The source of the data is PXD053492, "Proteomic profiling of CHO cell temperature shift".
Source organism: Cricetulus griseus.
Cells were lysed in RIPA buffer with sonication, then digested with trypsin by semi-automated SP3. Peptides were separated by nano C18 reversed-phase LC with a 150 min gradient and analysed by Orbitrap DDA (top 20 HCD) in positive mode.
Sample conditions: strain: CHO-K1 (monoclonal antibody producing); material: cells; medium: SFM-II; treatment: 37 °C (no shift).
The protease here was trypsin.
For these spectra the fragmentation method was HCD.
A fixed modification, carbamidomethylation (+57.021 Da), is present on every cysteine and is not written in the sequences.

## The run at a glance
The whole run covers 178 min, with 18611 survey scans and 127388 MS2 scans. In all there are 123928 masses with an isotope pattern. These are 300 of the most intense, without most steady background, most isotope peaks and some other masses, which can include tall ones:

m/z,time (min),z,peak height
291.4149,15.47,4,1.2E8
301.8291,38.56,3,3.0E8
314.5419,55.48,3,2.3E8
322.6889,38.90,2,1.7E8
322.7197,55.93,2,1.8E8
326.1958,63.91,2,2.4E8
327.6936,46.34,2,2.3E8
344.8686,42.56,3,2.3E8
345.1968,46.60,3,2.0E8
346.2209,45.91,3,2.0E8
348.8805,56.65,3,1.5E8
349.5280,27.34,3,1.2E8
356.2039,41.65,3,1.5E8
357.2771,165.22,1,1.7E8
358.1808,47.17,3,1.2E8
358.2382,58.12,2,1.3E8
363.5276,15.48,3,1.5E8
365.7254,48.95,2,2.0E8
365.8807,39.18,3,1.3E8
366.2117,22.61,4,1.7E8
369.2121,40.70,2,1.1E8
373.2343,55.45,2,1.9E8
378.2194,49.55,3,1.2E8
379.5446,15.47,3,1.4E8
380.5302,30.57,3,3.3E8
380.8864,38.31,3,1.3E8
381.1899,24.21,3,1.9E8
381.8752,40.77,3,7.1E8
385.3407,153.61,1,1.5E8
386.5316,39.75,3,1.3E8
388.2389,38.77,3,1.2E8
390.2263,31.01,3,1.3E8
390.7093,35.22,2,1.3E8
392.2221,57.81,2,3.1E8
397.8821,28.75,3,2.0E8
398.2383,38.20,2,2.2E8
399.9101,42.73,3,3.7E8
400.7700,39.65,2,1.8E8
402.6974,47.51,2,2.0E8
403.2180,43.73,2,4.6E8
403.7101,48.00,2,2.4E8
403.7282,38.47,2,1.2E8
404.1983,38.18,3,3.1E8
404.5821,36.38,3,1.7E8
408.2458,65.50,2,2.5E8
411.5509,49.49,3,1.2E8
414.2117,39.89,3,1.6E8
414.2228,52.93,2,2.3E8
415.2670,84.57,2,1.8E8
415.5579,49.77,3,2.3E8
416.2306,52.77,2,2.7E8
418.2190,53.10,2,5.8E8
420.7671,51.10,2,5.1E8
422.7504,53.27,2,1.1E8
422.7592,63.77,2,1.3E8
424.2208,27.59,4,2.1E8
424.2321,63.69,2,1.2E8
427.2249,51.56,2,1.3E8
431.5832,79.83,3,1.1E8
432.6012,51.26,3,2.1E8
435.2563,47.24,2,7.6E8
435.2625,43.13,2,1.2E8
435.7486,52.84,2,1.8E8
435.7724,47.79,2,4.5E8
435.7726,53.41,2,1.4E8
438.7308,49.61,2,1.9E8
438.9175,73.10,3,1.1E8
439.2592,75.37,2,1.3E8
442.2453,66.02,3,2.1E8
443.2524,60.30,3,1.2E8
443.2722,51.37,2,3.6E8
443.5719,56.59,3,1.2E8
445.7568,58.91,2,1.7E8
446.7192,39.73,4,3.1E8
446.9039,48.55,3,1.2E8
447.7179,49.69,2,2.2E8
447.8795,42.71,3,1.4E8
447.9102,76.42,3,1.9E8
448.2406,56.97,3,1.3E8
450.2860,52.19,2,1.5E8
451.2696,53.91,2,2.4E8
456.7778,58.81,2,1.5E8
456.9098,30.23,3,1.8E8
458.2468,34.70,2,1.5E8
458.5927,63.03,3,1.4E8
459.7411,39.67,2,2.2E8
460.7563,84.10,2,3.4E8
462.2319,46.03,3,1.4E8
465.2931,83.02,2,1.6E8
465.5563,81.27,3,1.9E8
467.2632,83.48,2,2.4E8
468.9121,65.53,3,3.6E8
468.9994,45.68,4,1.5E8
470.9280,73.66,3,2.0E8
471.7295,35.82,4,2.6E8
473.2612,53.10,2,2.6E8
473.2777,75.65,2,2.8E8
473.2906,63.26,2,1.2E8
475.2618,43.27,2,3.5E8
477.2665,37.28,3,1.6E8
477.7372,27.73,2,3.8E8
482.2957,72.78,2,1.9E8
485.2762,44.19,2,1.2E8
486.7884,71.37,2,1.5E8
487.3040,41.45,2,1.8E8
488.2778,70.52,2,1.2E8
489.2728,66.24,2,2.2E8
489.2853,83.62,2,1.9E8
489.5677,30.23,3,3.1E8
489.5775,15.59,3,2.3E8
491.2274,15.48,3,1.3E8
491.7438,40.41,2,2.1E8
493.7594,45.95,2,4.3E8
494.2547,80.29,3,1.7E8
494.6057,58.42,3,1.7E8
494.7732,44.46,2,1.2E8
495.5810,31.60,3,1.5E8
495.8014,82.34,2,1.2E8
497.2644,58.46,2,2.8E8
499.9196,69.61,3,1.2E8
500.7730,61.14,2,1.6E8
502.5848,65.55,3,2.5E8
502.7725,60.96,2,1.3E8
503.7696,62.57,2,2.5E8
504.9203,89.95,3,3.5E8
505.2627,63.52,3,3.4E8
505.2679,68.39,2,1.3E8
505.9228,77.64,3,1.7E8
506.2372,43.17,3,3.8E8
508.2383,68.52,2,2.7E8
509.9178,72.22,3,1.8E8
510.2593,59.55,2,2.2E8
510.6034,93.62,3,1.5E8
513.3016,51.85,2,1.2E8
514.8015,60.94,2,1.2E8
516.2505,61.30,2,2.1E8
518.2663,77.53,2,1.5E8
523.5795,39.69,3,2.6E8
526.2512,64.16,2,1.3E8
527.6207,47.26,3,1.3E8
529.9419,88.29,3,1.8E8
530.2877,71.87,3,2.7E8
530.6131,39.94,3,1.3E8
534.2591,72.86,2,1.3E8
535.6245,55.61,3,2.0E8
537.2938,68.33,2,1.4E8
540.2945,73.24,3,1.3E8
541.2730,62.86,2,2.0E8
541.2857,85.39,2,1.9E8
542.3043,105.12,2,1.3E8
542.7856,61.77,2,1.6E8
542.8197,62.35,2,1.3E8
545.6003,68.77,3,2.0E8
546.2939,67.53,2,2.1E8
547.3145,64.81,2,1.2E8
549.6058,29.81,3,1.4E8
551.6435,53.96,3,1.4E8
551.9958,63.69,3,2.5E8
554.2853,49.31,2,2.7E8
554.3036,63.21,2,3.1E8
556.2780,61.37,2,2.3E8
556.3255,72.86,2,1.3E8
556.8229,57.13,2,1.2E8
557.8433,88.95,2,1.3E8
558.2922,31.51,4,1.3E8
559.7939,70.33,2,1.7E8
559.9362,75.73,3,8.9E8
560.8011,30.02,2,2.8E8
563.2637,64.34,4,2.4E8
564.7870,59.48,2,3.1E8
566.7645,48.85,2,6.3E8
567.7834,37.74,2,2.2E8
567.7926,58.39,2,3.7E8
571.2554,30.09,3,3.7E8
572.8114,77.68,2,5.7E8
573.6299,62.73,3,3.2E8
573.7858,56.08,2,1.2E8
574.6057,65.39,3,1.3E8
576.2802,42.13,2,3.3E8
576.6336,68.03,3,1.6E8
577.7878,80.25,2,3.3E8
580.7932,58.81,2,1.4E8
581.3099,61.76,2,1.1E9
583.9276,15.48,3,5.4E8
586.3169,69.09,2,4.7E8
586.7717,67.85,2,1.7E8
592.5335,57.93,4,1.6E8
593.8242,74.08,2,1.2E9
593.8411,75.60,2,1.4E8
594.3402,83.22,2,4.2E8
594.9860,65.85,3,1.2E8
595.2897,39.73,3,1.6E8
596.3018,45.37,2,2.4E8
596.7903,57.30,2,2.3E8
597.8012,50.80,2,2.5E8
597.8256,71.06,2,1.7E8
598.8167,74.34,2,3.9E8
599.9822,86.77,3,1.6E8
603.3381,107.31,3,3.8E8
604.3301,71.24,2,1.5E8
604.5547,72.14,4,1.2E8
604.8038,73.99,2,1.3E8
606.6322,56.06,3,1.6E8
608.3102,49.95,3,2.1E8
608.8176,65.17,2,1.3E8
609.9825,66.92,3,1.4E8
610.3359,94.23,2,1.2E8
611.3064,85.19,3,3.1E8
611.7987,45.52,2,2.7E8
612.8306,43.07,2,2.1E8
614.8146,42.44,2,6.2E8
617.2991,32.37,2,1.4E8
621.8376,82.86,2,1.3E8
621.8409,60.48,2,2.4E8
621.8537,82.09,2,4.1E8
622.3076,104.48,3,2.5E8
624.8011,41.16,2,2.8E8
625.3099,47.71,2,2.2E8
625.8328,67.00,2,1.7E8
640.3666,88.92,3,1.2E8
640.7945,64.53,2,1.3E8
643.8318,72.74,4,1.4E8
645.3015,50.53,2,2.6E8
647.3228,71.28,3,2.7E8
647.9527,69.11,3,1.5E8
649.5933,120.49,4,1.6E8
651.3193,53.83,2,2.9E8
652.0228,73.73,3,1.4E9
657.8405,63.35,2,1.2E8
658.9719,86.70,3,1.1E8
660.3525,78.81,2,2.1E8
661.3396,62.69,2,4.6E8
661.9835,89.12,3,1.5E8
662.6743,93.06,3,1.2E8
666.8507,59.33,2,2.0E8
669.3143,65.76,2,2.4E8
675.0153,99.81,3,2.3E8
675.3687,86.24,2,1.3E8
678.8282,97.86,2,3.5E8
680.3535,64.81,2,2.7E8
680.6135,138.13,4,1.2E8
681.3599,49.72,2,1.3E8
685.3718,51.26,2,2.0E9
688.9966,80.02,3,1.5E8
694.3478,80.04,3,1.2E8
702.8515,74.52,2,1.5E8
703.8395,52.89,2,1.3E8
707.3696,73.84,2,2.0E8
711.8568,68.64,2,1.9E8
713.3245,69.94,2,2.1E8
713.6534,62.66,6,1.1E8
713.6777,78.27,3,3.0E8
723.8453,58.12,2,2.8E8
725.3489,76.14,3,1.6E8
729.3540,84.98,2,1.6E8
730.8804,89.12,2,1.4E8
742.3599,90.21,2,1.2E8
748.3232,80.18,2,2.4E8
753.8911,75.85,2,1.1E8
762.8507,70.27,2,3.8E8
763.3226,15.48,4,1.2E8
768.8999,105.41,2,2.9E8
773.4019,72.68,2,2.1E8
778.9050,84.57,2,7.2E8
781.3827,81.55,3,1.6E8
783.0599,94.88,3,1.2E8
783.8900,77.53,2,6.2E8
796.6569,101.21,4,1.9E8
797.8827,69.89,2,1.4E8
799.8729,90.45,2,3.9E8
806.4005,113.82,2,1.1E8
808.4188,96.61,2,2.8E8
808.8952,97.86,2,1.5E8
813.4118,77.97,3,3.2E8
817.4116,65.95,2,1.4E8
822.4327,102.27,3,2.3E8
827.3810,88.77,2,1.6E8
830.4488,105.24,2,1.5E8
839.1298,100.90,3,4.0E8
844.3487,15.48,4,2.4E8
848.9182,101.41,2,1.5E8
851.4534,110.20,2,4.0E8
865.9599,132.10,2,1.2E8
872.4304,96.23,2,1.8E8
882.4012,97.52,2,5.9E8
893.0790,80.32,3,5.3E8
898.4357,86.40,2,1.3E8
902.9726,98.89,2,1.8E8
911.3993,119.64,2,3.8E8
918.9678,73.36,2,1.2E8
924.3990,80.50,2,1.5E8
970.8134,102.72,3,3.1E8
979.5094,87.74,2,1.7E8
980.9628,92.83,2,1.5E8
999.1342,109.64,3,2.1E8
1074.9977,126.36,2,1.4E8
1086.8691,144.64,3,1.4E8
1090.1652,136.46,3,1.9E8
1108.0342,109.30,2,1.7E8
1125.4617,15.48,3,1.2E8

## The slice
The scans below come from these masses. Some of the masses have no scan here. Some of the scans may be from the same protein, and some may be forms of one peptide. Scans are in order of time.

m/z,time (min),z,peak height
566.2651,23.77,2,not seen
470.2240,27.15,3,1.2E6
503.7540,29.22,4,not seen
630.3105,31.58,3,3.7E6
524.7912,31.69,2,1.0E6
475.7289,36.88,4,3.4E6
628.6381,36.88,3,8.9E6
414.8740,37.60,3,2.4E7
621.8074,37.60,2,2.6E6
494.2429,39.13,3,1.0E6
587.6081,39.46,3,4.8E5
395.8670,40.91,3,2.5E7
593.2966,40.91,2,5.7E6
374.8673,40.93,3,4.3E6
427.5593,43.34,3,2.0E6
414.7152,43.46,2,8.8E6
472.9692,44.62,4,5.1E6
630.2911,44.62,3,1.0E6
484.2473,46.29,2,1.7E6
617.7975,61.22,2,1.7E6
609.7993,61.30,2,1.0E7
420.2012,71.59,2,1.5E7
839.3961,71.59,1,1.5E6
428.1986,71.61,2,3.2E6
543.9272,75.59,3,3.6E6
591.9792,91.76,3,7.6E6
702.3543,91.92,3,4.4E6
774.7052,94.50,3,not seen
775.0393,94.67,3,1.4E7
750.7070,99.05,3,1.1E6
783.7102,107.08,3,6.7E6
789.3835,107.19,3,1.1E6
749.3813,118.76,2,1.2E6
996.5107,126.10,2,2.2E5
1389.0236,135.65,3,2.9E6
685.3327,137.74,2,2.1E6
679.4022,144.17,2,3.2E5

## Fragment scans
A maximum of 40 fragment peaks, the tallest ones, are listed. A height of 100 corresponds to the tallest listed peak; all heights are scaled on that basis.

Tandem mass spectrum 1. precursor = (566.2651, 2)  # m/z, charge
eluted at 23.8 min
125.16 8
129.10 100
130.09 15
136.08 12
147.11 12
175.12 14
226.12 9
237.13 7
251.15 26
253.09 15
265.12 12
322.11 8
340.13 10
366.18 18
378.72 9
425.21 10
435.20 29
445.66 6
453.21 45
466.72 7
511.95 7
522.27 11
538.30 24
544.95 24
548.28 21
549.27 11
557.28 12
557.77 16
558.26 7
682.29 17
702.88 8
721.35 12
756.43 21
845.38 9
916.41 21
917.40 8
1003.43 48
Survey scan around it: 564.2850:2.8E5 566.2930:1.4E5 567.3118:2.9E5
Peak identities: 175.12 (y_1), 425.21 (y_3), 522.27 (y_4), 682.29 (y_5), 845.38 (y_6), 916.41 (y_7), 1003.43 (y_8), 136.08 (Y immonium)
Suggested sequence: KSAYCPYSR (prob. 99%)

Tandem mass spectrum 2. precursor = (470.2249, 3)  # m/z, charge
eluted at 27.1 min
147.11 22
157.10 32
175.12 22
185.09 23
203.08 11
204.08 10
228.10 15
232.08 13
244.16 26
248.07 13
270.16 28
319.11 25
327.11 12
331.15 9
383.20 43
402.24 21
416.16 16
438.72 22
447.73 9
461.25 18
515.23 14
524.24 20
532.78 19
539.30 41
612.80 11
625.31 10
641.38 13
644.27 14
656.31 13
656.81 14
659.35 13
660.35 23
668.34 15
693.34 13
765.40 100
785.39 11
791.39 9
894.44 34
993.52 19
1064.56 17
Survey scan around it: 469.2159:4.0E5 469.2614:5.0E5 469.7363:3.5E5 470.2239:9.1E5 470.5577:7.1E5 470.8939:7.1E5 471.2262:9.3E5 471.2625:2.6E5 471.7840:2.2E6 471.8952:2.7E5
Peak identities: 175.12 (y_1), 402.24 (y_3), 539.30 (y_4), 270.16 (y_4(2+)), 668.34 (y_5), 765.40 (y_6), 383.20 (y_6(2+)), 894.44 (y_7), 447.73 (y_7(2+)), 1064.56 (y_9), 532.78 (y_9(2+)), 612.80 (y_10(2+)), 656.31 (y_11(2+)), 185.09 (b_2), 416.16 (b_4), 515.23 (b_5), 644.27 (b_6), 438.72 (y_7-H2O(2+)), 327.11 (b_3-H2O), 157.10 (a_2), 204.08 (internal CA-CO), 232.08 (internal CA), 248.07 (internal SC), 319.11 (internal SCA), 331.15 (internal CAV), 656.81 (y_11(2+)+i)
Suggested sequence: PSCAVEPEHVQR (prob. 99%)

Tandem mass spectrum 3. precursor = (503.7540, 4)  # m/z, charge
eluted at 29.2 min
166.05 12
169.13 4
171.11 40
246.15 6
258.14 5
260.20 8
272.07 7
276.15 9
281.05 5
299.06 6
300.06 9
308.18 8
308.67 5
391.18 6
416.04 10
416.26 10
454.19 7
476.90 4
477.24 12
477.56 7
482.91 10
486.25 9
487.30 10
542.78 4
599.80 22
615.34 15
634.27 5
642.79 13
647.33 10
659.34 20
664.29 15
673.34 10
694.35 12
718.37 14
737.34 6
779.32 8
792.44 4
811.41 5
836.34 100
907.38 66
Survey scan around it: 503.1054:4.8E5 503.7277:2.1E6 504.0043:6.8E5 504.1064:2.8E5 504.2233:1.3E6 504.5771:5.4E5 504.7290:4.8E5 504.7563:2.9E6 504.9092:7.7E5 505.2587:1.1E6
Peak identities: 615.34 (y_5), 308.18 (y_5(2+)), 258.14 (b_2), 642.79 (b_11(2+)), 634.27 (b_11-NH3(2+))
Suggested sequence: KEAKPEPMEEDLPENKK (prob. 60%)
Probably mixed in: VAGDCLDEK, 2+, precursor 503.73. Ions: 171.11 (b_2), 276.15 (y_2), 664.29 (y_5), 779.32 (y_6), 836.34 (y_7), 907.38 (y_8)

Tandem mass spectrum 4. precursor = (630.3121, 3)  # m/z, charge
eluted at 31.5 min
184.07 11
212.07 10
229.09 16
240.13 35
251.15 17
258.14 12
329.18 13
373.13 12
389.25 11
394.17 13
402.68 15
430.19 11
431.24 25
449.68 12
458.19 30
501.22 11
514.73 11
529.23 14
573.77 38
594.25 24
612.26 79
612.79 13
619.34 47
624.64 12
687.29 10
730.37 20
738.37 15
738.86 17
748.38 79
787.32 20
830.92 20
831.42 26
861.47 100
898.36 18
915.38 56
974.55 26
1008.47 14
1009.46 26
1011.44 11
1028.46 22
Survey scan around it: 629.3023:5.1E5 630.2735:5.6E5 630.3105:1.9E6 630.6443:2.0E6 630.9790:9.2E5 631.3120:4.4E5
Peak identities: 389.25 (y_3), 619.34 (y_5), 748.38 (y_6), 861.47 (y_7), 431.24 (y_7(2+)), 974.55 (y_8), 738.37 (y_12(2+)), 830.92 (y_14(2+)), 229.09 (b_2), 787.32 (b_7), 394.17 (b_7(2+)), 915.38 (b_8), 458.19 (b_8(2+)), 1028.46 (b_9), 514.73 (b_9(2+)), 730.37 (y_6-H2O), 212.07 (b_2-NH3), 898.36 (b_8-NH3), 449.68 (b_8-NH3(2+)), 1011.44 (b_9-NH3), 624.64 (precursor-NH3(3+)), 430.19 (internal GKDE), 738.86 (y_12(2+)+i), 831.42 (y_14(2+)+i)
Suggested sequence: NNGKDEEQILETENKK (prob. 99%)

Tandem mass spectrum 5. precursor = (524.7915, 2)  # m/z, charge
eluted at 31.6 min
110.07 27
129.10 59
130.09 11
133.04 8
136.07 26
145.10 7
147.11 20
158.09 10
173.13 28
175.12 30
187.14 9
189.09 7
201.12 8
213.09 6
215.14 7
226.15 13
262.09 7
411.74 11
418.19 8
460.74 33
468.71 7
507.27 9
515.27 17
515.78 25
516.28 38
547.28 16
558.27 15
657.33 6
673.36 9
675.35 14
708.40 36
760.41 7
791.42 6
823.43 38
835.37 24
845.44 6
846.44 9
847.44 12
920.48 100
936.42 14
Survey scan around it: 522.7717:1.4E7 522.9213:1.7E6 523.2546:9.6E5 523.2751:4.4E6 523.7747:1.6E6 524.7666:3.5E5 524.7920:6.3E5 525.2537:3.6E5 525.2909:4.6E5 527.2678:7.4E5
Peak identities: 175.12 (y_1), 708.40 (y_6), 823.43 (y_7), 920.48 (y_8), 460.74 (y_8(2+)), 226.15 (b_2), 158.09 (y_1-NH3), 515.78 (precursor-H2O(2+)), 516.28 (precursor-NH3(2+)), 213.09 (internal PD), 136.07 (Y immonium)
Suggested sequence: KPDGTYVIR (prob. 99%)

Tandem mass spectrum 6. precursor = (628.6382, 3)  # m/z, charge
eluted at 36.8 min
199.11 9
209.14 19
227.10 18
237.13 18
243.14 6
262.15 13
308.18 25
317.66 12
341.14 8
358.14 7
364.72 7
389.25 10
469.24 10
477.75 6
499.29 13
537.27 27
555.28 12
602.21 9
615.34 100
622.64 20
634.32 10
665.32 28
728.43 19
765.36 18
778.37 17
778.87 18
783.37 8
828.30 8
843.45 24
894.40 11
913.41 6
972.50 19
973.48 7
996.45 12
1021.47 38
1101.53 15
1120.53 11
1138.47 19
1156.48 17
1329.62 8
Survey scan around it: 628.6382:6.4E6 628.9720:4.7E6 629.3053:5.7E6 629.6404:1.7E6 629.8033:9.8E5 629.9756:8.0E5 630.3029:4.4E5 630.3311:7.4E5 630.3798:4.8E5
Peak identities: 389.25 (y_3), 615.34 (y_5), 308.18 (y_5(2+)), 728.43 (y_6), 364.72 (y_6(2+)), 843.45 (y_7), 972.50 (y_8), 1101.53 (y_9), 1329.62 (y_11), 665.32 (y_11(2+)), 778.37 (y_13(2+)), 555.28 (b_5), 783.37 (b_7), 1156.48 (b_10), 477.75 (y_8-H2O(2+)), 537.27 (b_5-H2O), 634.32 (b_6-H2O), 317.66 (b_6-H2O(2+)), 765.36 (b_7-H2O), 894.40 (b_8-H2O), 1138.47 (b_10-H2O), 622.64 (precursor-H2O(3+)), 199.11 (internal PE-CO), 227.10 (internal PE), 243.14 (internal NK), 341.14 (internal PEN), 358.14 (internal EPM), 602.21 (internal PMEED), 778.87 (y_13(2+)+i)
Suggested sequence: EAKPEPMEEDLPENKK (prob. 99%)

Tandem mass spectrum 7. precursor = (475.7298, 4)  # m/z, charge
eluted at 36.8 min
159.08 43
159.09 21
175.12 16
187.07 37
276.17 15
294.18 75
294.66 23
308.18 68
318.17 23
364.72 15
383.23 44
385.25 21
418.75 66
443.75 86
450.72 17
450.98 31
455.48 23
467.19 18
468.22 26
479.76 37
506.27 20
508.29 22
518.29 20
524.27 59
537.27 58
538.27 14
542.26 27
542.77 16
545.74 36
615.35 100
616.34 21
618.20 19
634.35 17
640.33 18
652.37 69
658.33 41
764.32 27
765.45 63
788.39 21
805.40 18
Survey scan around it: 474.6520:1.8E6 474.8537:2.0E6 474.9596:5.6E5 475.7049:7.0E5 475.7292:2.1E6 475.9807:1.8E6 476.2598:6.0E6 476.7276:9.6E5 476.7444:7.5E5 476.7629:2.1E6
Against scan 6, the neutral mass is about 16.00 Da heavier. Shared peaks include scan 6's y_5, y_5(2+) and y_6(2+).
Peak identities: 518.29 (y_4), 615.35 (y_5), 308.18 (y_5(2+)), 364.72 (y_6(2+)), 542.26 (y_9-H2O(2+)), 542.77 (y_9-NH3(2+)), 537.27 (b_5-H2O)
Suggested sequence: EAKPEPM(ox)EEDLPENKK (prob. 60%)

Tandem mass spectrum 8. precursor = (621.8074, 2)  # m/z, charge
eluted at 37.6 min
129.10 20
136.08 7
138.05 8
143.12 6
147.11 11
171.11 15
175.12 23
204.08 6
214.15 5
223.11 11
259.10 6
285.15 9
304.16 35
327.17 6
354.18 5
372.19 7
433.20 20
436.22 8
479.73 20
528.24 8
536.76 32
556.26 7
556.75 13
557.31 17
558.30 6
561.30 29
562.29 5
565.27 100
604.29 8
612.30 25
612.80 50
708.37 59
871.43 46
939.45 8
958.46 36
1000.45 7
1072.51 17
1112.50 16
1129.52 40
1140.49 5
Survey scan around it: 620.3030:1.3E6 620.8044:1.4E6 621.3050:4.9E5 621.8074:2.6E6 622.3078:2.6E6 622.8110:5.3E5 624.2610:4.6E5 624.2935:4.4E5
Peak identities: 175.12 (y_1), 304.16 (y_2), 433.20 (y_3), 561.30 (y_4), 708.37 (y_5), 871.43 (y_6), 436.22 (y_6(2+)), 958.46 (y_7), 479.73 (y_7(2+)), 1072.51 (y_8), 536.76 (y_8(2+)), 1129.52 (y_9), 565.27 (y_9(2+)), 171.11 (b_2), 285.15 (b_3), 372.19 (b_4), 939.45 (b_8), 528.24 (y_8-NH3(2+)), 1112.50 (y_9-NH3), 556.26 (y_9-H2O(2+)), 556.75 (y_9-NH3(2+)), 354.18 (b_4-H2O), 143.12 (a_2), 612.80 (precursor-H2O(2+)), 259.10 (internal GNS), 136.08 (Y immonium)
Suggested sequence: IGNSYFKEER (prob. 99%)

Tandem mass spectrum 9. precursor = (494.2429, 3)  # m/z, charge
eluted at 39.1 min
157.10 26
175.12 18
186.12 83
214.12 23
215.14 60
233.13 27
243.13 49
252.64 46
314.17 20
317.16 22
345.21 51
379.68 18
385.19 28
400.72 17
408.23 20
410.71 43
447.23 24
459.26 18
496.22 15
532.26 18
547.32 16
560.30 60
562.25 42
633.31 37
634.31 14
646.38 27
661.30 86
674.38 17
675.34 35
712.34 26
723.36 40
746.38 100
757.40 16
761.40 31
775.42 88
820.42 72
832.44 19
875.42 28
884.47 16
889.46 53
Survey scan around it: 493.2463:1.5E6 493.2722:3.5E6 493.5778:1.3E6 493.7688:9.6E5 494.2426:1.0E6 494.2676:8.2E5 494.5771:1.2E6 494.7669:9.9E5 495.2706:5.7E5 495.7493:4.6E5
Peak identities: 345.21 (y_3), 560.30 (y_5), 723.36 (y_6), 820.42 (y_7), 410.71 (y_7(2+)), 385.19 (b_4), 532.26 (b_5), 661.30 (b_6), 379.68 (b_7(2+)), 633.31 (a_6)
Suggested sequence: GGNRFEPYTNPTK (prob. 99%)

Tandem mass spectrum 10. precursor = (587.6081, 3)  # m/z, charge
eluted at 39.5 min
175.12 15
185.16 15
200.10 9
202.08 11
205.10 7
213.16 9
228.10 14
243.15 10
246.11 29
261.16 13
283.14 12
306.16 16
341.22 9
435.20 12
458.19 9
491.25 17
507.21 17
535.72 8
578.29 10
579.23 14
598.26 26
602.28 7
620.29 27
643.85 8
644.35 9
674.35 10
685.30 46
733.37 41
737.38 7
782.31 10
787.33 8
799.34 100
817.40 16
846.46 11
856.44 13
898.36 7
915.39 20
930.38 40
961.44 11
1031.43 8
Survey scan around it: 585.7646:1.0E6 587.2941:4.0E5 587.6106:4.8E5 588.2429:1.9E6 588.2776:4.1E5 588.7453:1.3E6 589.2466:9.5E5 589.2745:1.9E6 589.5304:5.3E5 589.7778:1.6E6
Against scan 4, this peptide measures about 128.11 Da lighter. Shared peaks include that scan's b_7, b_8 and b_8(2+).
Peak identities: 261.16 (y_2), 491.25 (y_4), 620.29 (y_5), 733.37 (y_6), 846.46 (y_7), 787.33 (b_7), 915.39 (b_8), 458.19 (b_8(2+)), 602.28 (y_5-H2O), 898.36 (b_8-NH3), 799.34 (b_14-NH3(2+))
Suggested sequence: NNGKDEEQILETENK (prob. 90%)
Probably mixed in: SGTMNSYEMR, 2+, precursor 588.24. Ions: 175.12 (y_1), 246.11 (b_3), 306.16 (y_2), 435.20 (y_3), 598.26 (y_4), 685.30 (y_5), 930.38 (y_7), 1031.43 (y_8)

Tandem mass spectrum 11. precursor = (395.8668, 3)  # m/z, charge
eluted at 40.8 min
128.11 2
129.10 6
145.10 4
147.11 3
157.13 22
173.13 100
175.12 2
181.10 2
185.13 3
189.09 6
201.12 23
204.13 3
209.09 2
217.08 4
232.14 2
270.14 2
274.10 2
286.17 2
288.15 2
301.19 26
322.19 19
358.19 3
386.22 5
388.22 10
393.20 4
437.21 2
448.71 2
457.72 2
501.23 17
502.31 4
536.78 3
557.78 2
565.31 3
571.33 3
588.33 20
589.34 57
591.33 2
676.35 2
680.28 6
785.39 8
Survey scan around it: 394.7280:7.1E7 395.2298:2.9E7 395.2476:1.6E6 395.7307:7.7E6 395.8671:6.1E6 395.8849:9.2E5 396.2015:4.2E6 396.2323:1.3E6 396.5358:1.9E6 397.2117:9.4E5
Peak identities: 175.12 (y_1), 322.19 (y_2), 437.21 (y_3), 565.31 (y_4), 785.39 (y_6), 393.20 (y_6(2+)), 457.72 (y_7(2+)), 501.23 (y_8(2+)), 557.78 (y_9(2+)), 185.13 (b_2), 448.71 (y_7-H2O(2+)), 157.13 (a_2), 274.10 (internal SEG)
Suggested sequence: AISEGYKDFR (prob. 99%)

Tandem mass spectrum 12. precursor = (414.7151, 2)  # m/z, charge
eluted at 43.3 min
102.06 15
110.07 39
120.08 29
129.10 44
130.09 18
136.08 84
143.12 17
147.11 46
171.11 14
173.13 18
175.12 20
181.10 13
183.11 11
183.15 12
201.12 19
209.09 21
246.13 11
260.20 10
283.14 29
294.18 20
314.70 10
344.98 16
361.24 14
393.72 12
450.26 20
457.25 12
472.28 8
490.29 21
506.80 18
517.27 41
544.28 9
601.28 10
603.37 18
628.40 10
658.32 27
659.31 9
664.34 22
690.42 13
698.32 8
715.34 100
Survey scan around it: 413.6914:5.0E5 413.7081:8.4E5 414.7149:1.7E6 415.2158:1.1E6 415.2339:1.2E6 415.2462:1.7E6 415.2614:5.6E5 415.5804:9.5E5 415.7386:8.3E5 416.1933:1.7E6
Compared with scan 8, this peptide measures about 414.18 Da lighter. Shared peaks include that scan's b_2. Moved by the same mass: that scan's y_4 to 147.11 (y_1 here), y_5 to 294.18 (y_2 here), y_6 to 457.25 (y_3 here), y_7 to 544.28 (y_4 here), y_8 to 658.32 (y_5 here).
Peak identities: 147.11 (y_1), 294.18 (y_2), 457.25 (y_3), 544.28 (y_4), 658.32 (y_5), 715.34 (y_6), 171.11 (b_2), 129.10 (y_1-H2O), 130.09 (y_1-NH3), 698.32 (y_6-NH3), 143.12 (a_2), 120.08 (F immonium), 136.08 (Y immonium)
Suggested sequence: IGNSYFK (prob. 99%)

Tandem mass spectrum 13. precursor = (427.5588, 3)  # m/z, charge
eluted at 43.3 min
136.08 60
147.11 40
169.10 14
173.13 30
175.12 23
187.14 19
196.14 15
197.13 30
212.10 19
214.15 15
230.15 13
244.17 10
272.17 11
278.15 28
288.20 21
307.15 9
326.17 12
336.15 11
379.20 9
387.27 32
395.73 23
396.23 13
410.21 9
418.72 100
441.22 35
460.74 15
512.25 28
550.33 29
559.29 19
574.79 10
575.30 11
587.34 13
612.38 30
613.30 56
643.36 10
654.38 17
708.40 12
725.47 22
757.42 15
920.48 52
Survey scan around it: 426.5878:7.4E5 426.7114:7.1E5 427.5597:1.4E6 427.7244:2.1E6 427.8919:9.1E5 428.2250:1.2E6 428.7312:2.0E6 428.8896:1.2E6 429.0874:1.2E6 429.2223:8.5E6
Compared with scan 5, the neutral mass is about 232.09 Da heavier. The peaks in common include that scan's y_1, y_6, y_8 and y_8(2+).
Peak identities: 175.12 (y_1), 288.20 (y_2), 387.27 (y_3), 550.33 (y_4), 708.40 (y_6), 920.48 (y_8), 460.74 (y_8(2+)), 441.22 (b_4-NH3), 136.08 (Y immonium)
Suggested sequence: MTKPDGTYVIR (prob. 99%)

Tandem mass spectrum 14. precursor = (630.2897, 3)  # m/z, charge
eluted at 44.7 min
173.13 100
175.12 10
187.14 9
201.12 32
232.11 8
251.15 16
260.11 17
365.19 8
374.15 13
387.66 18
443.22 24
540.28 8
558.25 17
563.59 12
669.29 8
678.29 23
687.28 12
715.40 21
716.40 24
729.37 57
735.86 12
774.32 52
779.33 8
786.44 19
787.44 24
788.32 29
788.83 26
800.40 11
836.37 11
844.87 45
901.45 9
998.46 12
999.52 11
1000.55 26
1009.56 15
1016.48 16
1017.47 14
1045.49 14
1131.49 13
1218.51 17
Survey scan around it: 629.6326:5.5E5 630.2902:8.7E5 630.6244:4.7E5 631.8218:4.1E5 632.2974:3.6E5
Peak identities: 175.12 (y_1), 443.22 (y_3), 558.25 (y_4), 687.28 (y_5), 774.32 (y_6), 387.66 (y_6(2+)), 1131.49 (y_11), 1218.51 (y_12), 678.29 (y_13(2+)), 844.87 (y_16(2+)), 563.59 (y_16(3+)), 201.12 (b_2), 1016.48 (b_11), 669.29 (y_5-H2O), 779.33 (y_15-H2O(2+)), 836.37 (y_16-NH3(2+)), 998.46 (b_11-H2O), 173.13 (a_2)
Suggested sequence: SLLGYHSGGGSVSEDHMR (prob. 99%)

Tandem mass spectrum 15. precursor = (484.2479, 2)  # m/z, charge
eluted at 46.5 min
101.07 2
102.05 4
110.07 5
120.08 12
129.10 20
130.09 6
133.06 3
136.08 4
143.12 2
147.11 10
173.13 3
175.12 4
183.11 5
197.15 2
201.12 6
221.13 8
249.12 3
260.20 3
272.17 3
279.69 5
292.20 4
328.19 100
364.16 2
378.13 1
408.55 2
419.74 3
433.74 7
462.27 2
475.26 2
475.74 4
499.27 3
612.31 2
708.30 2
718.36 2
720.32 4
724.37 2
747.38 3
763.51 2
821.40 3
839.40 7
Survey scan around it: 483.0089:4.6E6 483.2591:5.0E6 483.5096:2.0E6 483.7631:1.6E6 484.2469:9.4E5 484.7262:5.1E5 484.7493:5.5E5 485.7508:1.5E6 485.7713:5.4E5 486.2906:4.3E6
Peak identities: 147.11 (y_1), 260.20 (y_2), 462.27 (y_4), 724.37 (y_6), 839.40 (y_7), 708.30 (b_6), 129.10 (y_1-H2O), 130.09 (y_1-NH3), 475.74 (precursor-NH3(2+)), 120.08 (F immonium)
Suggested sequence: KDFDMALK (prob. 99%)

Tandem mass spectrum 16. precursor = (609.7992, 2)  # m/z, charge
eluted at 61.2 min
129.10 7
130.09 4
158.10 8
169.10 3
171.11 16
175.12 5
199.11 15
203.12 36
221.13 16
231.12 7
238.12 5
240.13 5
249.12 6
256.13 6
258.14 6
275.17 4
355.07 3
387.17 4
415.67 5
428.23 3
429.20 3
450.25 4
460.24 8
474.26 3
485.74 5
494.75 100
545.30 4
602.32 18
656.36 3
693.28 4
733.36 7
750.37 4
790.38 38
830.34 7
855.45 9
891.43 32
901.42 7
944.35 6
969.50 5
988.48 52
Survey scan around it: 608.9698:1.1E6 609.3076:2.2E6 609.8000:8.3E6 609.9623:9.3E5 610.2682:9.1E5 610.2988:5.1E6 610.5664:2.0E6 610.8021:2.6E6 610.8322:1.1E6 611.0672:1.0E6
Peak identities: 175.12 (y_1), 474.26 (y_4), 545.30 (y_5), 602.32 (y_6), 733.36 (y_7), 790.38 (y_8), 891.43 (y_9), 988.48 (y_10), 494.75 (y_10(2+)), 231.12 (b_2), 485.74 (y_10-H2O(2+)), 203.12 (a_2), 171.11 (internal GL), 199.11 (internal PT), 238.12 (internal PTG-H2O), 256.13 (internal PTG), 387.17 (internal PTGM)
Suggested sequence: MVPTGMGAGLER (prob. 99%)

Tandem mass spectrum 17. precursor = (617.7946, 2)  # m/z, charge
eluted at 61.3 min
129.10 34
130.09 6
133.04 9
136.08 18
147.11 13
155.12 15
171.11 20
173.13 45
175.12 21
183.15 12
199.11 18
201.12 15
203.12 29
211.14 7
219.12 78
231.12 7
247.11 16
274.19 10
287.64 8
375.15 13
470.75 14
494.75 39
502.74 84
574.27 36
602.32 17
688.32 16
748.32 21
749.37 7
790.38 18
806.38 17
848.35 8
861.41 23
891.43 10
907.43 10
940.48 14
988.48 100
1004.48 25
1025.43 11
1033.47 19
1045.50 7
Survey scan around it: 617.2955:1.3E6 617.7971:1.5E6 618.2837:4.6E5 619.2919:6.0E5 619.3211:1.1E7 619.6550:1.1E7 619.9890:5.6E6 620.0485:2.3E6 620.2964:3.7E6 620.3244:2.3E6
Compared with scan 16, the neutral mass is about 15.99 Da heavier. Recurring here: that scan's b_2, y_1 and y_6. Shifted by that mass, divided by the ion's charge: scan 16's y_8 to 806.38, y_9 to 907.43, y_10 to 1004.48, y_10(2+) to 502.74.
Peak identities: 175.12 (y_1), 602.32 (y_6), 806.38 (y_8), 907.43 (y_9), 1004.48 (y_10), 502.74 (y_10(2+)), 231.12 (b_2), 940.48 (y_10-CH4SO), 470.75 (y_10-CH4SO(2+)), 203.12 (a_2)
Suggested sequence: MVPTGM(ox)GAGLER (prob. 80%); M(ox)VPTGMGAGLER (prob. 20%)
Same sequence; the site is what is uncertain.

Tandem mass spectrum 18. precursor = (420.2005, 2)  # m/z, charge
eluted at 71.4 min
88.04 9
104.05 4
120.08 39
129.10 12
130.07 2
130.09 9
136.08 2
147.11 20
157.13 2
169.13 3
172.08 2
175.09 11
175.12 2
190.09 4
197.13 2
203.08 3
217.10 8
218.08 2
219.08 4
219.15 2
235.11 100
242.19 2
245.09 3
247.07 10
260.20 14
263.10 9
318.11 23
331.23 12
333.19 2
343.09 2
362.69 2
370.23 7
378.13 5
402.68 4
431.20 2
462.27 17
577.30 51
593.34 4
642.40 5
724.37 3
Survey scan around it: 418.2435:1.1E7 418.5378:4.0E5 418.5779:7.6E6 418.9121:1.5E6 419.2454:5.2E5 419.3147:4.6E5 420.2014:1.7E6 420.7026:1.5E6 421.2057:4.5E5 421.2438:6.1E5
Relative to scan 15, the neutral mass is about 128.09 Da lighter. Shared peaks include that scan's y_1, y_2, y_4 and y_6.
Peak identities: 147.11 (y_1), 260.20 (y_2), 331.23 (y_3), 462.27 (y_4), 577.30 (y_5), 724.37 (y_6), 362.69 (y_6(2+)), 263.10 (b_2), 378.13 (b_3), 129.10 (y_1-H2O), 130.09 (y_1-NH3), 242.19 (y_2-H2O), 245.09 (b_2-H2O), 88.04 (a_1), 235.11 (a_2), 203.08 (internal MA), 219.08 (internal DM-CO), 247.07 (internal DM), 318.11 (internal DMA), 431.20 (internal DMAL), 104.05 (M immonium), 120.08 (F immonium)
Suggested sequence: DFDMALK (prob. 99%)

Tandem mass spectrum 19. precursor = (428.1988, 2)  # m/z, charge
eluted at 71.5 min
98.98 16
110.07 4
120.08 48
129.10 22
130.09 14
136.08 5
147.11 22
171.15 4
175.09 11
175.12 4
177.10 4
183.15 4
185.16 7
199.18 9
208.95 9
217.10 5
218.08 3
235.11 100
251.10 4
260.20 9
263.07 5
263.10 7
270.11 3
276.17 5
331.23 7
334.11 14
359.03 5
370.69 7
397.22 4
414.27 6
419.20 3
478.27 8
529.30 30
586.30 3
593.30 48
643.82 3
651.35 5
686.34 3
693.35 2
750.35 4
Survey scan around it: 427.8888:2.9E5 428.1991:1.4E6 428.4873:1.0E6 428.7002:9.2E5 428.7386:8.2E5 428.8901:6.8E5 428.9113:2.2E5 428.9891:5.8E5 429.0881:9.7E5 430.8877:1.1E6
Relative to scan 18, this peptide measures about 16.00 Da heavier. Shared peaks include scan 18's b_2, y_1, y_2 and y_3. Shifted by that mass, divided by the ion's charge: scan 18's y_4 to 478.27, y_5 to 593.30, y_6(2+) to 370.69.
Peak identities: 147.11 (y_1), 260.20 (y_2), 331.23 (y_3), 478.27 (y_4), 593.30 (y_5), 370.69 (y_6(2+)), 263.10 (b_2), 129.10 (y_1-H2O), 130.09 (y_1-NH3), 414.27 (y_4-CH4SO), 529.30 (y_5-CH4SO), 235.11 (a_2), 419.20 (precursor-H2O(2+)), 263.07 (internal DM(ox)), 334.11 (internal DM(ox)A), 120.08 (F immonium)
Suggested sequence: DFDM(ox)ALK (prob. 99%)

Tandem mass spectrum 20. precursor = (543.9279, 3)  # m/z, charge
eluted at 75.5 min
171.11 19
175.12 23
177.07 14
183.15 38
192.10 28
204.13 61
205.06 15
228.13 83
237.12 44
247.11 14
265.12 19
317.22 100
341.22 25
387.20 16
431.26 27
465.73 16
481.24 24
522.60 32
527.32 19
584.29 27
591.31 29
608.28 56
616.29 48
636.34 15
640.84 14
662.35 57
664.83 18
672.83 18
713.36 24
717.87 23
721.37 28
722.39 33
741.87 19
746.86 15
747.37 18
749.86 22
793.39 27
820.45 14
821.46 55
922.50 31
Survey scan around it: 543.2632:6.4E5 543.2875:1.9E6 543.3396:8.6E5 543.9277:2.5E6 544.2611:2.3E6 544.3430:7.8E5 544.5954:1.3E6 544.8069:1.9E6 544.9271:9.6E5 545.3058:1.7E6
Peak identities: 175.12 (y_1), 591.31 (y_5), 662.35 (y_6), 793.39 (y_7), 465.73 (y_8(2+)), 608.28 (y_11(2+)), 664.83 (y_12(2+)), 713.36 (y_13(2+)), 741.87 (y_14(2+)), 205.06 (b_2), 636.34 (b_7-CH4SO), 177.07 (a_2), 522.60 (precursor-CH4SO(3+))
Suggested sequence: M(ox)GPIGLDHMASSIER (prob. 85%); M(ox)GPLGLDHMASSIER (prob. 15%)
Leucine and isoleucine cannot be told apart here.

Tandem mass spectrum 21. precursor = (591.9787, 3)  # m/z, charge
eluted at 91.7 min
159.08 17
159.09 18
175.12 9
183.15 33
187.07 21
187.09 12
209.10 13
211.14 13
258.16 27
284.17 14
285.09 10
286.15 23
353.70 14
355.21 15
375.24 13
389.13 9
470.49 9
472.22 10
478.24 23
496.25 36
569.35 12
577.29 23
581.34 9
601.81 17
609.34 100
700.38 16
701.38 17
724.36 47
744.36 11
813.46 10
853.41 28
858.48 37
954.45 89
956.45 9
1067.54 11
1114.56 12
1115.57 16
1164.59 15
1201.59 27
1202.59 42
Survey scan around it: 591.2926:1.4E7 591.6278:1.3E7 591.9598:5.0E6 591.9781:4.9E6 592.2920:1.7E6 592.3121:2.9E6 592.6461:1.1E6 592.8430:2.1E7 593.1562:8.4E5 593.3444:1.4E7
Peak identities: nothing assigned
Suggested sequence: none found
Seems to contain ions of: HASSILPITEFSDISR, 3+, precursor 591.64. Ions: 175.12 (y_1), 209.10 (b_2), 375.24 (y_3), 496.25 (b_5), 577.29 (y_5), 609.34 (b_6), 724.36 (y_6), 853.41 (y_7), 954.45 (y_8), 1067.54 (y_9), 1164.59 (y_10)

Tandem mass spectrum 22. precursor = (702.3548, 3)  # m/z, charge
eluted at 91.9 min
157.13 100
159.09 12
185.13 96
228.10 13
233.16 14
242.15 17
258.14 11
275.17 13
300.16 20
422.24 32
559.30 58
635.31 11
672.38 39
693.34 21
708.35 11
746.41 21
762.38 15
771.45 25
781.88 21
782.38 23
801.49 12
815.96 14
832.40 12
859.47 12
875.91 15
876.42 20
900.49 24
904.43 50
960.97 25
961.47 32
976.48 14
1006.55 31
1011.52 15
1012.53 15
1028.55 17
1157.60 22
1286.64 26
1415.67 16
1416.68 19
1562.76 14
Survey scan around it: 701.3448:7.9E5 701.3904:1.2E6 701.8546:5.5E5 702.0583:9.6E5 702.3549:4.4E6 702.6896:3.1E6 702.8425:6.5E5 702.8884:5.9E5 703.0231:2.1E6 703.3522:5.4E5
Peak identities: 275.17 (y_2), 422.24 (y_3), 559.30 (y_4), 672.38 (y_5), 771.45 (y_6), 900.49 (y_7), 1028.55 (y_8), 1157.60 (y_9), 1286.64 (y_10), 1415.67 (y_11), 708.35 (y_11(2+)), 1562.76 (y_12), 781.88 (y_12(2+)), 832.40 (y_13(2+)), 875.91 (y_14(2+)), 904.43 (y_15(2+)), 960.97 (y_16(2+)), 185.13 (b_2), 258.14 (y_2-NH3), 1011.52 (y_8-NH3), 635.31 (y_10-NH3(2+)), 157.13 (a_2), 242.15 (internal ALG), 782.38 (y_12(2+)+i), 876.42 (y_14(2+)+i), 961.47 (y_16(2+)+i), 1012.53 (y_8-NH3+i), 1416.68 (y_11+i)
Suggested sequence: LALGSTFEEEQEVIHFQK (prob. 99%)

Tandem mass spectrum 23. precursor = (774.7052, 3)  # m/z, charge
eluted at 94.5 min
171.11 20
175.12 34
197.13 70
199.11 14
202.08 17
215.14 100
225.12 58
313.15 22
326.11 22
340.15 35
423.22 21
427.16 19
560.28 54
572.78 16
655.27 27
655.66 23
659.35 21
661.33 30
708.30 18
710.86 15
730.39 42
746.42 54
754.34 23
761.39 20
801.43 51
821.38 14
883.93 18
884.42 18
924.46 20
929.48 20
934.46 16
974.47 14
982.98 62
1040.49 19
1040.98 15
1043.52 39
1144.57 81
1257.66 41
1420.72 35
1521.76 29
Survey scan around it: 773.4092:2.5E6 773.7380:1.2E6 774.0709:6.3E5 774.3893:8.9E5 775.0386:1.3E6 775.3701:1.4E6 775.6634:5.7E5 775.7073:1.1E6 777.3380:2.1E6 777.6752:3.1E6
Peak identities: 423.22 (y_3), 560.28 (y_4), 659.35 (y_5), 730.39 (y_6), 801.43 (y_7), 929.48 (y_8), 1043.52 (y_9), 1144.57 (y_10), 572.78 (y_10(2+)), 1257.66 (y_11), 1420.72 (y_12), 710.86 (y_12(2+)), 1521.76 (y_13), 761.39 (y_13(2+)), 883.93 (y_15(2+)), 934.46 (y_16(2+)), 982.98 (y_17(2+)), 655.66 (y_17(3+)), 1040.49 (y_18(2+)), 974.47 (y_17-NH3(2+)), 225.12 (b_2-H2O), 340.15 (b_3-H2O), 215.14 (a_2), 171.11 (internal AV), 199.11 (internal PT), 313.15 (internal PTN), 708.30 (internal PTNMTY)
Suggested sequence: ELDPTNMTYITNQAAVHFEK (prob. 99%)

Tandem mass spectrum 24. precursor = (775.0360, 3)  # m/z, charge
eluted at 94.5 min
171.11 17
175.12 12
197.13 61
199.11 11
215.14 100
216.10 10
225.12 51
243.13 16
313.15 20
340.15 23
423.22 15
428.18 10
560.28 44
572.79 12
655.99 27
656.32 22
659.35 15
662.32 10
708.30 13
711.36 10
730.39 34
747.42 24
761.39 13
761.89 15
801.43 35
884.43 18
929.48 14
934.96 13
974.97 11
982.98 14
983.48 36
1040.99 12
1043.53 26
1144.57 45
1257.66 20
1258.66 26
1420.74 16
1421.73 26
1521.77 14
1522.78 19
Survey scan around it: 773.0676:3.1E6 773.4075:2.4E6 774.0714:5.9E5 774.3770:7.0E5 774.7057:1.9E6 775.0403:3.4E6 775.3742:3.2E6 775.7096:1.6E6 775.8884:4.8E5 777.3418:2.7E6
Relative to scan 23, this peptide measures about 0.99 Da heavier. The peaks in common include scan 23's y_8, y_9, y_10, y_10(2+), y_11, y_12, y_13 and y_13(2+). Shifted by that mass, divided by the ion's charge: scan 23's y_15(2+) to 884.43, y_17(2+) to 983.48, y_18(2+) to 1040.99.
Peak identities: 423.22 (y_3), 560.28 (y_4), 659.35 (y_5), 730.39 (y_6), 801.43 (y_7), 929.48 (y_8), 1043.53 (y_9), 1144.57 (y_10), 572.79 (y_10(2+)), 1257.66 (y_11), 1420.74 (y_12), 1521.77 (y_13), 761.39 (y_13(2+)), 884.43 (y_15(2+)), 983.48 (y_17(2+)), 1040.99 (y_18(2+)), 243.13 (b_2), 974.97 (y_17-NH3(2+)), 225.12 (b_2-H2O), 340.15 (b_3-H2O), 215.14 (a_2), 171.11 (internal AV), 199.11 (internal PT), 216.10 (internal TN), 761.89 (y_13(2+)+i), 1258.66 (y_11+i), 1522.78 (y_13+i)
Suggested sequence: ELDPTN(deam)MTYITNQAAVHFEK (prob. 90%)

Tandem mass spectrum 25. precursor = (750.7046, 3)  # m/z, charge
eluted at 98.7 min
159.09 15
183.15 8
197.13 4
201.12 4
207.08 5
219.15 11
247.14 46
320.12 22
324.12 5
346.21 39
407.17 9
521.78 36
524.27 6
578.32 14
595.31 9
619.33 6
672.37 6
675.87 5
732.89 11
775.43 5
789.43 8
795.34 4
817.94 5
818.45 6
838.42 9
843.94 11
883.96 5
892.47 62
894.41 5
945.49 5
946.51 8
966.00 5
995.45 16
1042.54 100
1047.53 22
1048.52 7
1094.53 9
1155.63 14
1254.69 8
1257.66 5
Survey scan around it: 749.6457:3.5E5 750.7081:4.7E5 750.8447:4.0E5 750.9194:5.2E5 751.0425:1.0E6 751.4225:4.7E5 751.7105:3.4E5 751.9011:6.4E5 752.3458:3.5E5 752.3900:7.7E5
Peak identities: 207.08 (y_2), 838.42 (y_9), 843.94 (y_16(2+)), 892.47 (y_17(2+)), 320.12 (b_3), 883.96 (y_17-NH3(2+))
Suggested sequence: GDFFPPERPQQLPHGLGGIGM (prob. 90%)

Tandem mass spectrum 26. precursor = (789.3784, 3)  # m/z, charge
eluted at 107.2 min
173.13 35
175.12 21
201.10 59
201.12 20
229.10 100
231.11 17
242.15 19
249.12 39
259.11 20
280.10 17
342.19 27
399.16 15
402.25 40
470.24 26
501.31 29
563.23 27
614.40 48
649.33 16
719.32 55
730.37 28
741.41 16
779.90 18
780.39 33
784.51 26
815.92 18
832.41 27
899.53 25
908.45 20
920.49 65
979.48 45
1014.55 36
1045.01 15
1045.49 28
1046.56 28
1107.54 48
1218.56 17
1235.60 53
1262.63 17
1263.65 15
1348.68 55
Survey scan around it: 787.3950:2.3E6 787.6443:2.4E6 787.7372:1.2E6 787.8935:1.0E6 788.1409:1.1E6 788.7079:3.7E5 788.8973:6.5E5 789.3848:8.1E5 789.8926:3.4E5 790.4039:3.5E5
Peak identities: 175.12 (y_1), 920.49 (y_8), 730.37 (y_12(2+)), 779.90 (y_13(2+)), 908.45 (y_15(2+)), 1045.01 (y_18(2+)), 259.11 (b_2-H2O), 249.12 (a_2)
Suggested sequence: EFGTDWAVYM(ox)TKPDGTYVIR isolated at M+1 (prob. 90%)

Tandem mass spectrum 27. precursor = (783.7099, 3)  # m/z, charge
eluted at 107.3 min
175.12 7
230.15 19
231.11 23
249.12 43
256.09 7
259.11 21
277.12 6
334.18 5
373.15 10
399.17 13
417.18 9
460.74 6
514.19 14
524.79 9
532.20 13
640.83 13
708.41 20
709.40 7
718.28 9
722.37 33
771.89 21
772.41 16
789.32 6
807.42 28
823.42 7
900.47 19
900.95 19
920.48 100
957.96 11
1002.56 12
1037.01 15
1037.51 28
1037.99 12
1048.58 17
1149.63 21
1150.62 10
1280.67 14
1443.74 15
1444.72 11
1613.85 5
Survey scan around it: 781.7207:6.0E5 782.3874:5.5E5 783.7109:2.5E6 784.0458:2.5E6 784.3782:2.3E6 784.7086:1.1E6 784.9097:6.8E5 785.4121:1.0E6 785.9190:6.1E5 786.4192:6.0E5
Relative to scan 13, this peptide measures about 1068.45 Da heavier. Shared peaks include scan 13's y_1, y_6, y_8 and y_8(2+).
Peak identities: 175.12 (y_1), 708.41 (y_6), 823.42 (y_7), 920.48 (y_8), 460.74 (y_8(2+)), 1048.58 (y_9), 524.79 (y_9(2+)), 1149.63 (y_10), 1280.67 (y_11), 640.83 (y_11(2+)), 1443.74 (y_12), 722.37 (y_12(2+)), 771.89 (y_13(2+)), 1613.85 (y_14), 807.42 (y_14(2+)), 900.47 (y_15(2+)), 957.96 (y_16(2+)), 1037.01 (y_18(2+)), 277.12 (b_2), 259.11 (b_2-H2O), 417.18 (b_4-H2O), 532.20 (b_5-H2O), 718.28 (b_6-H2O), 789.32 (b_7-H2O), 249.12 (a_2), 230.15 (internal TK), 334.18 (internal AVY), 373.15 (internal DWA), 1037.51 (y_18(2+)+i)
Suggested sequence: EFGTDWAVYMTKPDGTYVIR (prob. 99%)

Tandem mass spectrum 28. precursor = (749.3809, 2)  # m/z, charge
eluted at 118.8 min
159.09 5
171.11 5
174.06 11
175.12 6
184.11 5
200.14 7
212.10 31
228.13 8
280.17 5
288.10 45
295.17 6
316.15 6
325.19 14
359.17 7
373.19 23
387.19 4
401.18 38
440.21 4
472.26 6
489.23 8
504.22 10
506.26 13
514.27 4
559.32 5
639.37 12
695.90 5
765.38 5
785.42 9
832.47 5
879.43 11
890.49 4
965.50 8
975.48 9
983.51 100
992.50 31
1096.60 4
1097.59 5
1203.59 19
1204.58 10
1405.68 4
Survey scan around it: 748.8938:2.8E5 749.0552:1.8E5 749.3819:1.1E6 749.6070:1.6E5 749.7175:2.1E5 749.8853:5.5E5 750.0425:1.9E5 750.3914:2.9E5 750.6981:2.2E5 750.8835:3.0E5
Peak identities: 295.17 (y_2), 506.26 (y_4), 765.38 (b_6), 879.43 (b_7), 440.21 (b_7(2+)), 992.50 (b_8), 1203.59 (b_10), 489.23 (y_4-NH3), 504.22 (b_4-NH3), 975.48 (b_8-NH3), 325.19 (internal NLP), 359.17 (internal NPF)
Suggested sequence: KFMNPFNLPNLY (prob. 75%)

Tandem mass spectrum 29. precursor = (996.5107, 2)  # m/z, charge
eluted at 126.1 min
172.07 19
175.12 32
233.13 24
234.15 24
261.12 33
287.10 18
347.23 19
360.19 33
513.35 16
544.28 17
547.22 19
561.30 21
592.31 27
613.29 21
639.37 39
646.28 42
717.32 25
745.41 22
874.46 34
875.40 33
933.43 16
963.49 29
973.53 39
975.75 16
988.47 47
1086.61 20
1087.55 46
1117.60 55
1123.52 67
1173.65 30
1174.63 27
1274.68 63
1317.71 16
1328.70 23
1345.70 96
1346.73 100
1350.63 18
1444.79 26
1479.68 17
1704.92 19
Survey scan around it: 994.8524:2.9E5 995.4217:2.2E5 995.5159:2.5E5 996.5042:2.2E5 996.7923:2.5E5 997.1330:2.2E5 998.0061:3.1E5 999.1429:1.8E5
Peak identities: nothing assigned
Suggested sequence: not identified
Seems to contain ions of: HSSTTVFDLVEEYENICGSQVNMLSK, 3+, precursor 996.45. Ions: 234.15 (y_2), 347.23 (y_3), 613.29 (b_6), 963.49 (y_9), 988.47 (b_9), 1123.52 (y_10)

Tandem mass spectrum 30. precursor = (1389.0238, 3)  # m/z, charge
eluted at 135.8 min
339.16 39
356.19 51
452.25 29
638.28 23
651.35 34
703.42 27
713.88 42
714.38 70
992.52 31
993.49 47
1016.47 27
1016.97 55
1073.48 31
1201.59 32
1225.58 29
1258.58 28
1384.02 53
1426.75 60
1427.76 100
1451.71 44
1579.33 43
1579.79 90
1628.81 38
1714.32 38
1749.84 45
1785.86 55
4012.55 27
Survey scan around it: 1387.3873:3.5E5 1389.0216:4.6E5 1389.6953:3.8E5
Peak identities: nothing assigned
Suggested sequence: not identified

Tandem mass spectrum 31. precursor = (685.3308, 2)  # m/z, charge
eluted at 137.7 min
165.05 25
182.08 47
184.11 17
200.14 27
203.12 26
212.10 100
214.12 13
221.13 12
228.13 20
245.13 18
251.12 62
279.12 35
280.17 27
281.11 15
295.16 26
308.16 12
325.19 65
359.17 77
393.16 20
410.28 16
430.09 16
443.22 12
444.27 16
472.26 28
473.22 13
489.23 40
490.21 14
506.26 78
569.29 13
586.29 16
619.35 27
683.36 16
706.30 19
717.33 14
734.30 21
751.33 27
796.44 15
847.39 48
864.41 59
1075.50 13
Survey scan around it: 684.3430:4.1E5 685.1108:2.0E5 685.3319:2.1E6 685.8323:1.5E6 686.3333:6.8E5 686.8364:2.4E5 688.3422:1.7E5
Peak identities: 182.08 (y_1), 295.16 (y_2), 506.26 (y_4), 619.35 (y_5), 279.12 (b_2), 393.16 (b_3), 490.21 (b_4), 751.33 (b_6), 864.41 (b_7), 1075.50 (b_9), 489.23 (y_4-NH3), 734.30 (b_6-NH3), 847.39 (b_7-NH3), 251.12 (a_2), 184.11 (internal NP-CO), 200.14 (internal NL-CO), 212.10 (internal NP), 228.13 (internal NL), 245.13 (internal PF), 325.19 (internal NLP), 359.17 (internal NPF), 472.26 (internal PFNL), 473.22 (internal NPFN), 683.36 (internal PFNLPN)
Suggested sequence: FMNPFNLPNLY (prob. 99%)

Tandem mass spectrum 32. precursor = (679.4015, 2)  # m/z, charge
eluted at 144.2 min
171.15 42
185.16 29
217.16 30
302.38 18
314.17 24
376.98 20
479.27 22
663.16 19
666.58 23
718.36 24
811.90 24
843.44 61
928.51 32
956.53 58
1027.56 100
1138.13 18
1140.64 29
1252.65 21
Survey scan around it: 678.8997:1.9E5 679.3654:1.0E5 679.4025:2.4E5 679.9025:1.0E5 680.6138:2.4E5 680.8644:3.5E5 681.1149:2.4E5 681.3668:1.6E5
Peak identities: nothing assigned
Suggested sequence: no reliable match

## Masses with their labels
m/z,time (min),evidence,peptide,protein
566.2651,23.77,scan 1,KSAYCPYSR,Cda
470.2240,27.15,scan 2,PSCAVEPEHVQR,Cda
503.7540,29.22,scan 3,KEAKPEPMEEDLPENKK (uncertain),"STIP1, if the peptide is right"
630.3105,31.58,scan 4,NNGKDEEQILETENKK,Bcap29
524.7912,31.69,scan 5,KPDGTYVIR,Cda
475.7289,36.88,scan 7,EAKPEPM(ox)EEDLPENKK (uncertain),"STIP1, if the peptide is right"
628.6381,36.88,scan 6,EAKPEPMEEDLPENKK,STIP1
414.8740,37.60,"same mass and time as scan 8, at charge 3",IGNSYFKEER,STIP1
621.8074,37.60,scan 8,IGNSYFKEER,STIP1
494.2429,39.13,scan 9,GGNRFEPYTNPTK,Hnrnpm
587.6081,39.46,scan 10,NNGKDEEQILETENK,Bcap29
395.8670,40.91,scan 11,AISEGYKDFR,Cda
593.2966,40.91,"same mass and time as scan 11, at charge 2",AISEGYKDFR,Cda
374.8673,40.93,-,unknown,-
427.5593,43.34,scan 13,MTKPDGTYVIR,Cda
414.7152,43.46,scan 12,IGNSYFK,STIP1
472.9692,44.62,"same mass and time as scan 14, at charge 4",SLLGYHSGGGSVSEDHMR,Cytochrome P450 20A1 isoform X4 (A0A8C2MLB1)
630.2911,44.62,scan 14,SLLGYHSGGGSVSEDHMR,Cytochrome P450 20A1 isoform X4 (A0A8C2MLB1)
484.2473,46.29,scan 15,KDFDMALK,STIP1
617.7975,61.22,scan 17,MVPTGM(ox)GAGLER (site uncertain),Hnrnpm
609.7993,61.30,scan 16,MVPTGMGAGLER,Hnrnpm
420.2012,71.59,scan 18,DFDMALK,STIP1
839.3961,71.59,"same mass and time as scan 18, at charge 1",DFDMALK,STIP1
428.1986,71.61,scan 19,DFDM(ox)ALK,STIP1
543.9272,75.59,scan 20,M(ox)GPIGLDHMASSIER,Hnrnpm
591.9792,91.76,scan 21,unknown,-
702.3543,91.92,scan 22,LALGSTFEEEQEVIHFQK,Cytochrome P450 20A1 isoform X4 (A0A8C2MLB1)
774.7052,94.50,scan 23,ELDPTNMTYITNQAAVHFEK,STIP1
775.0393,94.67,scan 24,ELDPTN(deam)MTYITNQAAVHFEK,STIP1
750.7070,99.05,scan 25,GDFFPPERPQQLPHGLGGIGM,Hnrnpm
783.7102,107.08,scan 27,EFGTDWAVYMTKPDGTYVIR,Cda
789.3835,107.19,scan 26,EFGTDWAVYM(ox)TKPDGTYVIR isolated at M+1,Cda
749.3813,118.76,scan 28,KFMNPFNLPNLY (uncertain),"STIP1, if the peptide is right"
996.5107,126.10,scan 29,unknown,-
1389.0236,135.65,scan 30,unknown,-
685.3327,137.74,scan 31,FMNPFNLPNLY,STIP1
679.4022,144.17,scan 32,unknown,-

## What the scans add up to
- Scans 1, 2, 5, 11, 13, 26 and 27: 6 peptides of Cytidine deaminase (Cda, A0A9J7FAZ8). These scans cover residues 6-17, 27-35, 74-83 and 108-127 of its 147 residues.
- Scans 4 and 10: 2 peptides of B-cell receptor-associated protein (Bcap29, G3I7S8). These scans cover residues 164-179 of its 241 residues.
- Scans 6, 8, 12, 15, 18, 19, 23, 24 and 31: 7 peptides of Stress-induced-phosphoprotein 1 (STIP1, O54981). These scans cover residues 124-134, 208-223, 239-246, 253-272 and 306-315 of its 543 residues. Scans 3, 7 and 28 may belong here too.
- Scans 9, 16, 17, 20 and 25: 4 peptides of Heterogeneous nuclear ribonucleoprotein M (Hnrnpm, A0A9J7JJE4). These scans cover residues 57-69, 286-306, 457-471 and 532-543 of its 730 residues.
- Scans 14 and 22: 2 peptides of Cytochrome P450 20A1 isoform X4 (LOC100768685, A0A8C2MLB1). These scans cover residues 106-123 and 179-196 of its 462 residues.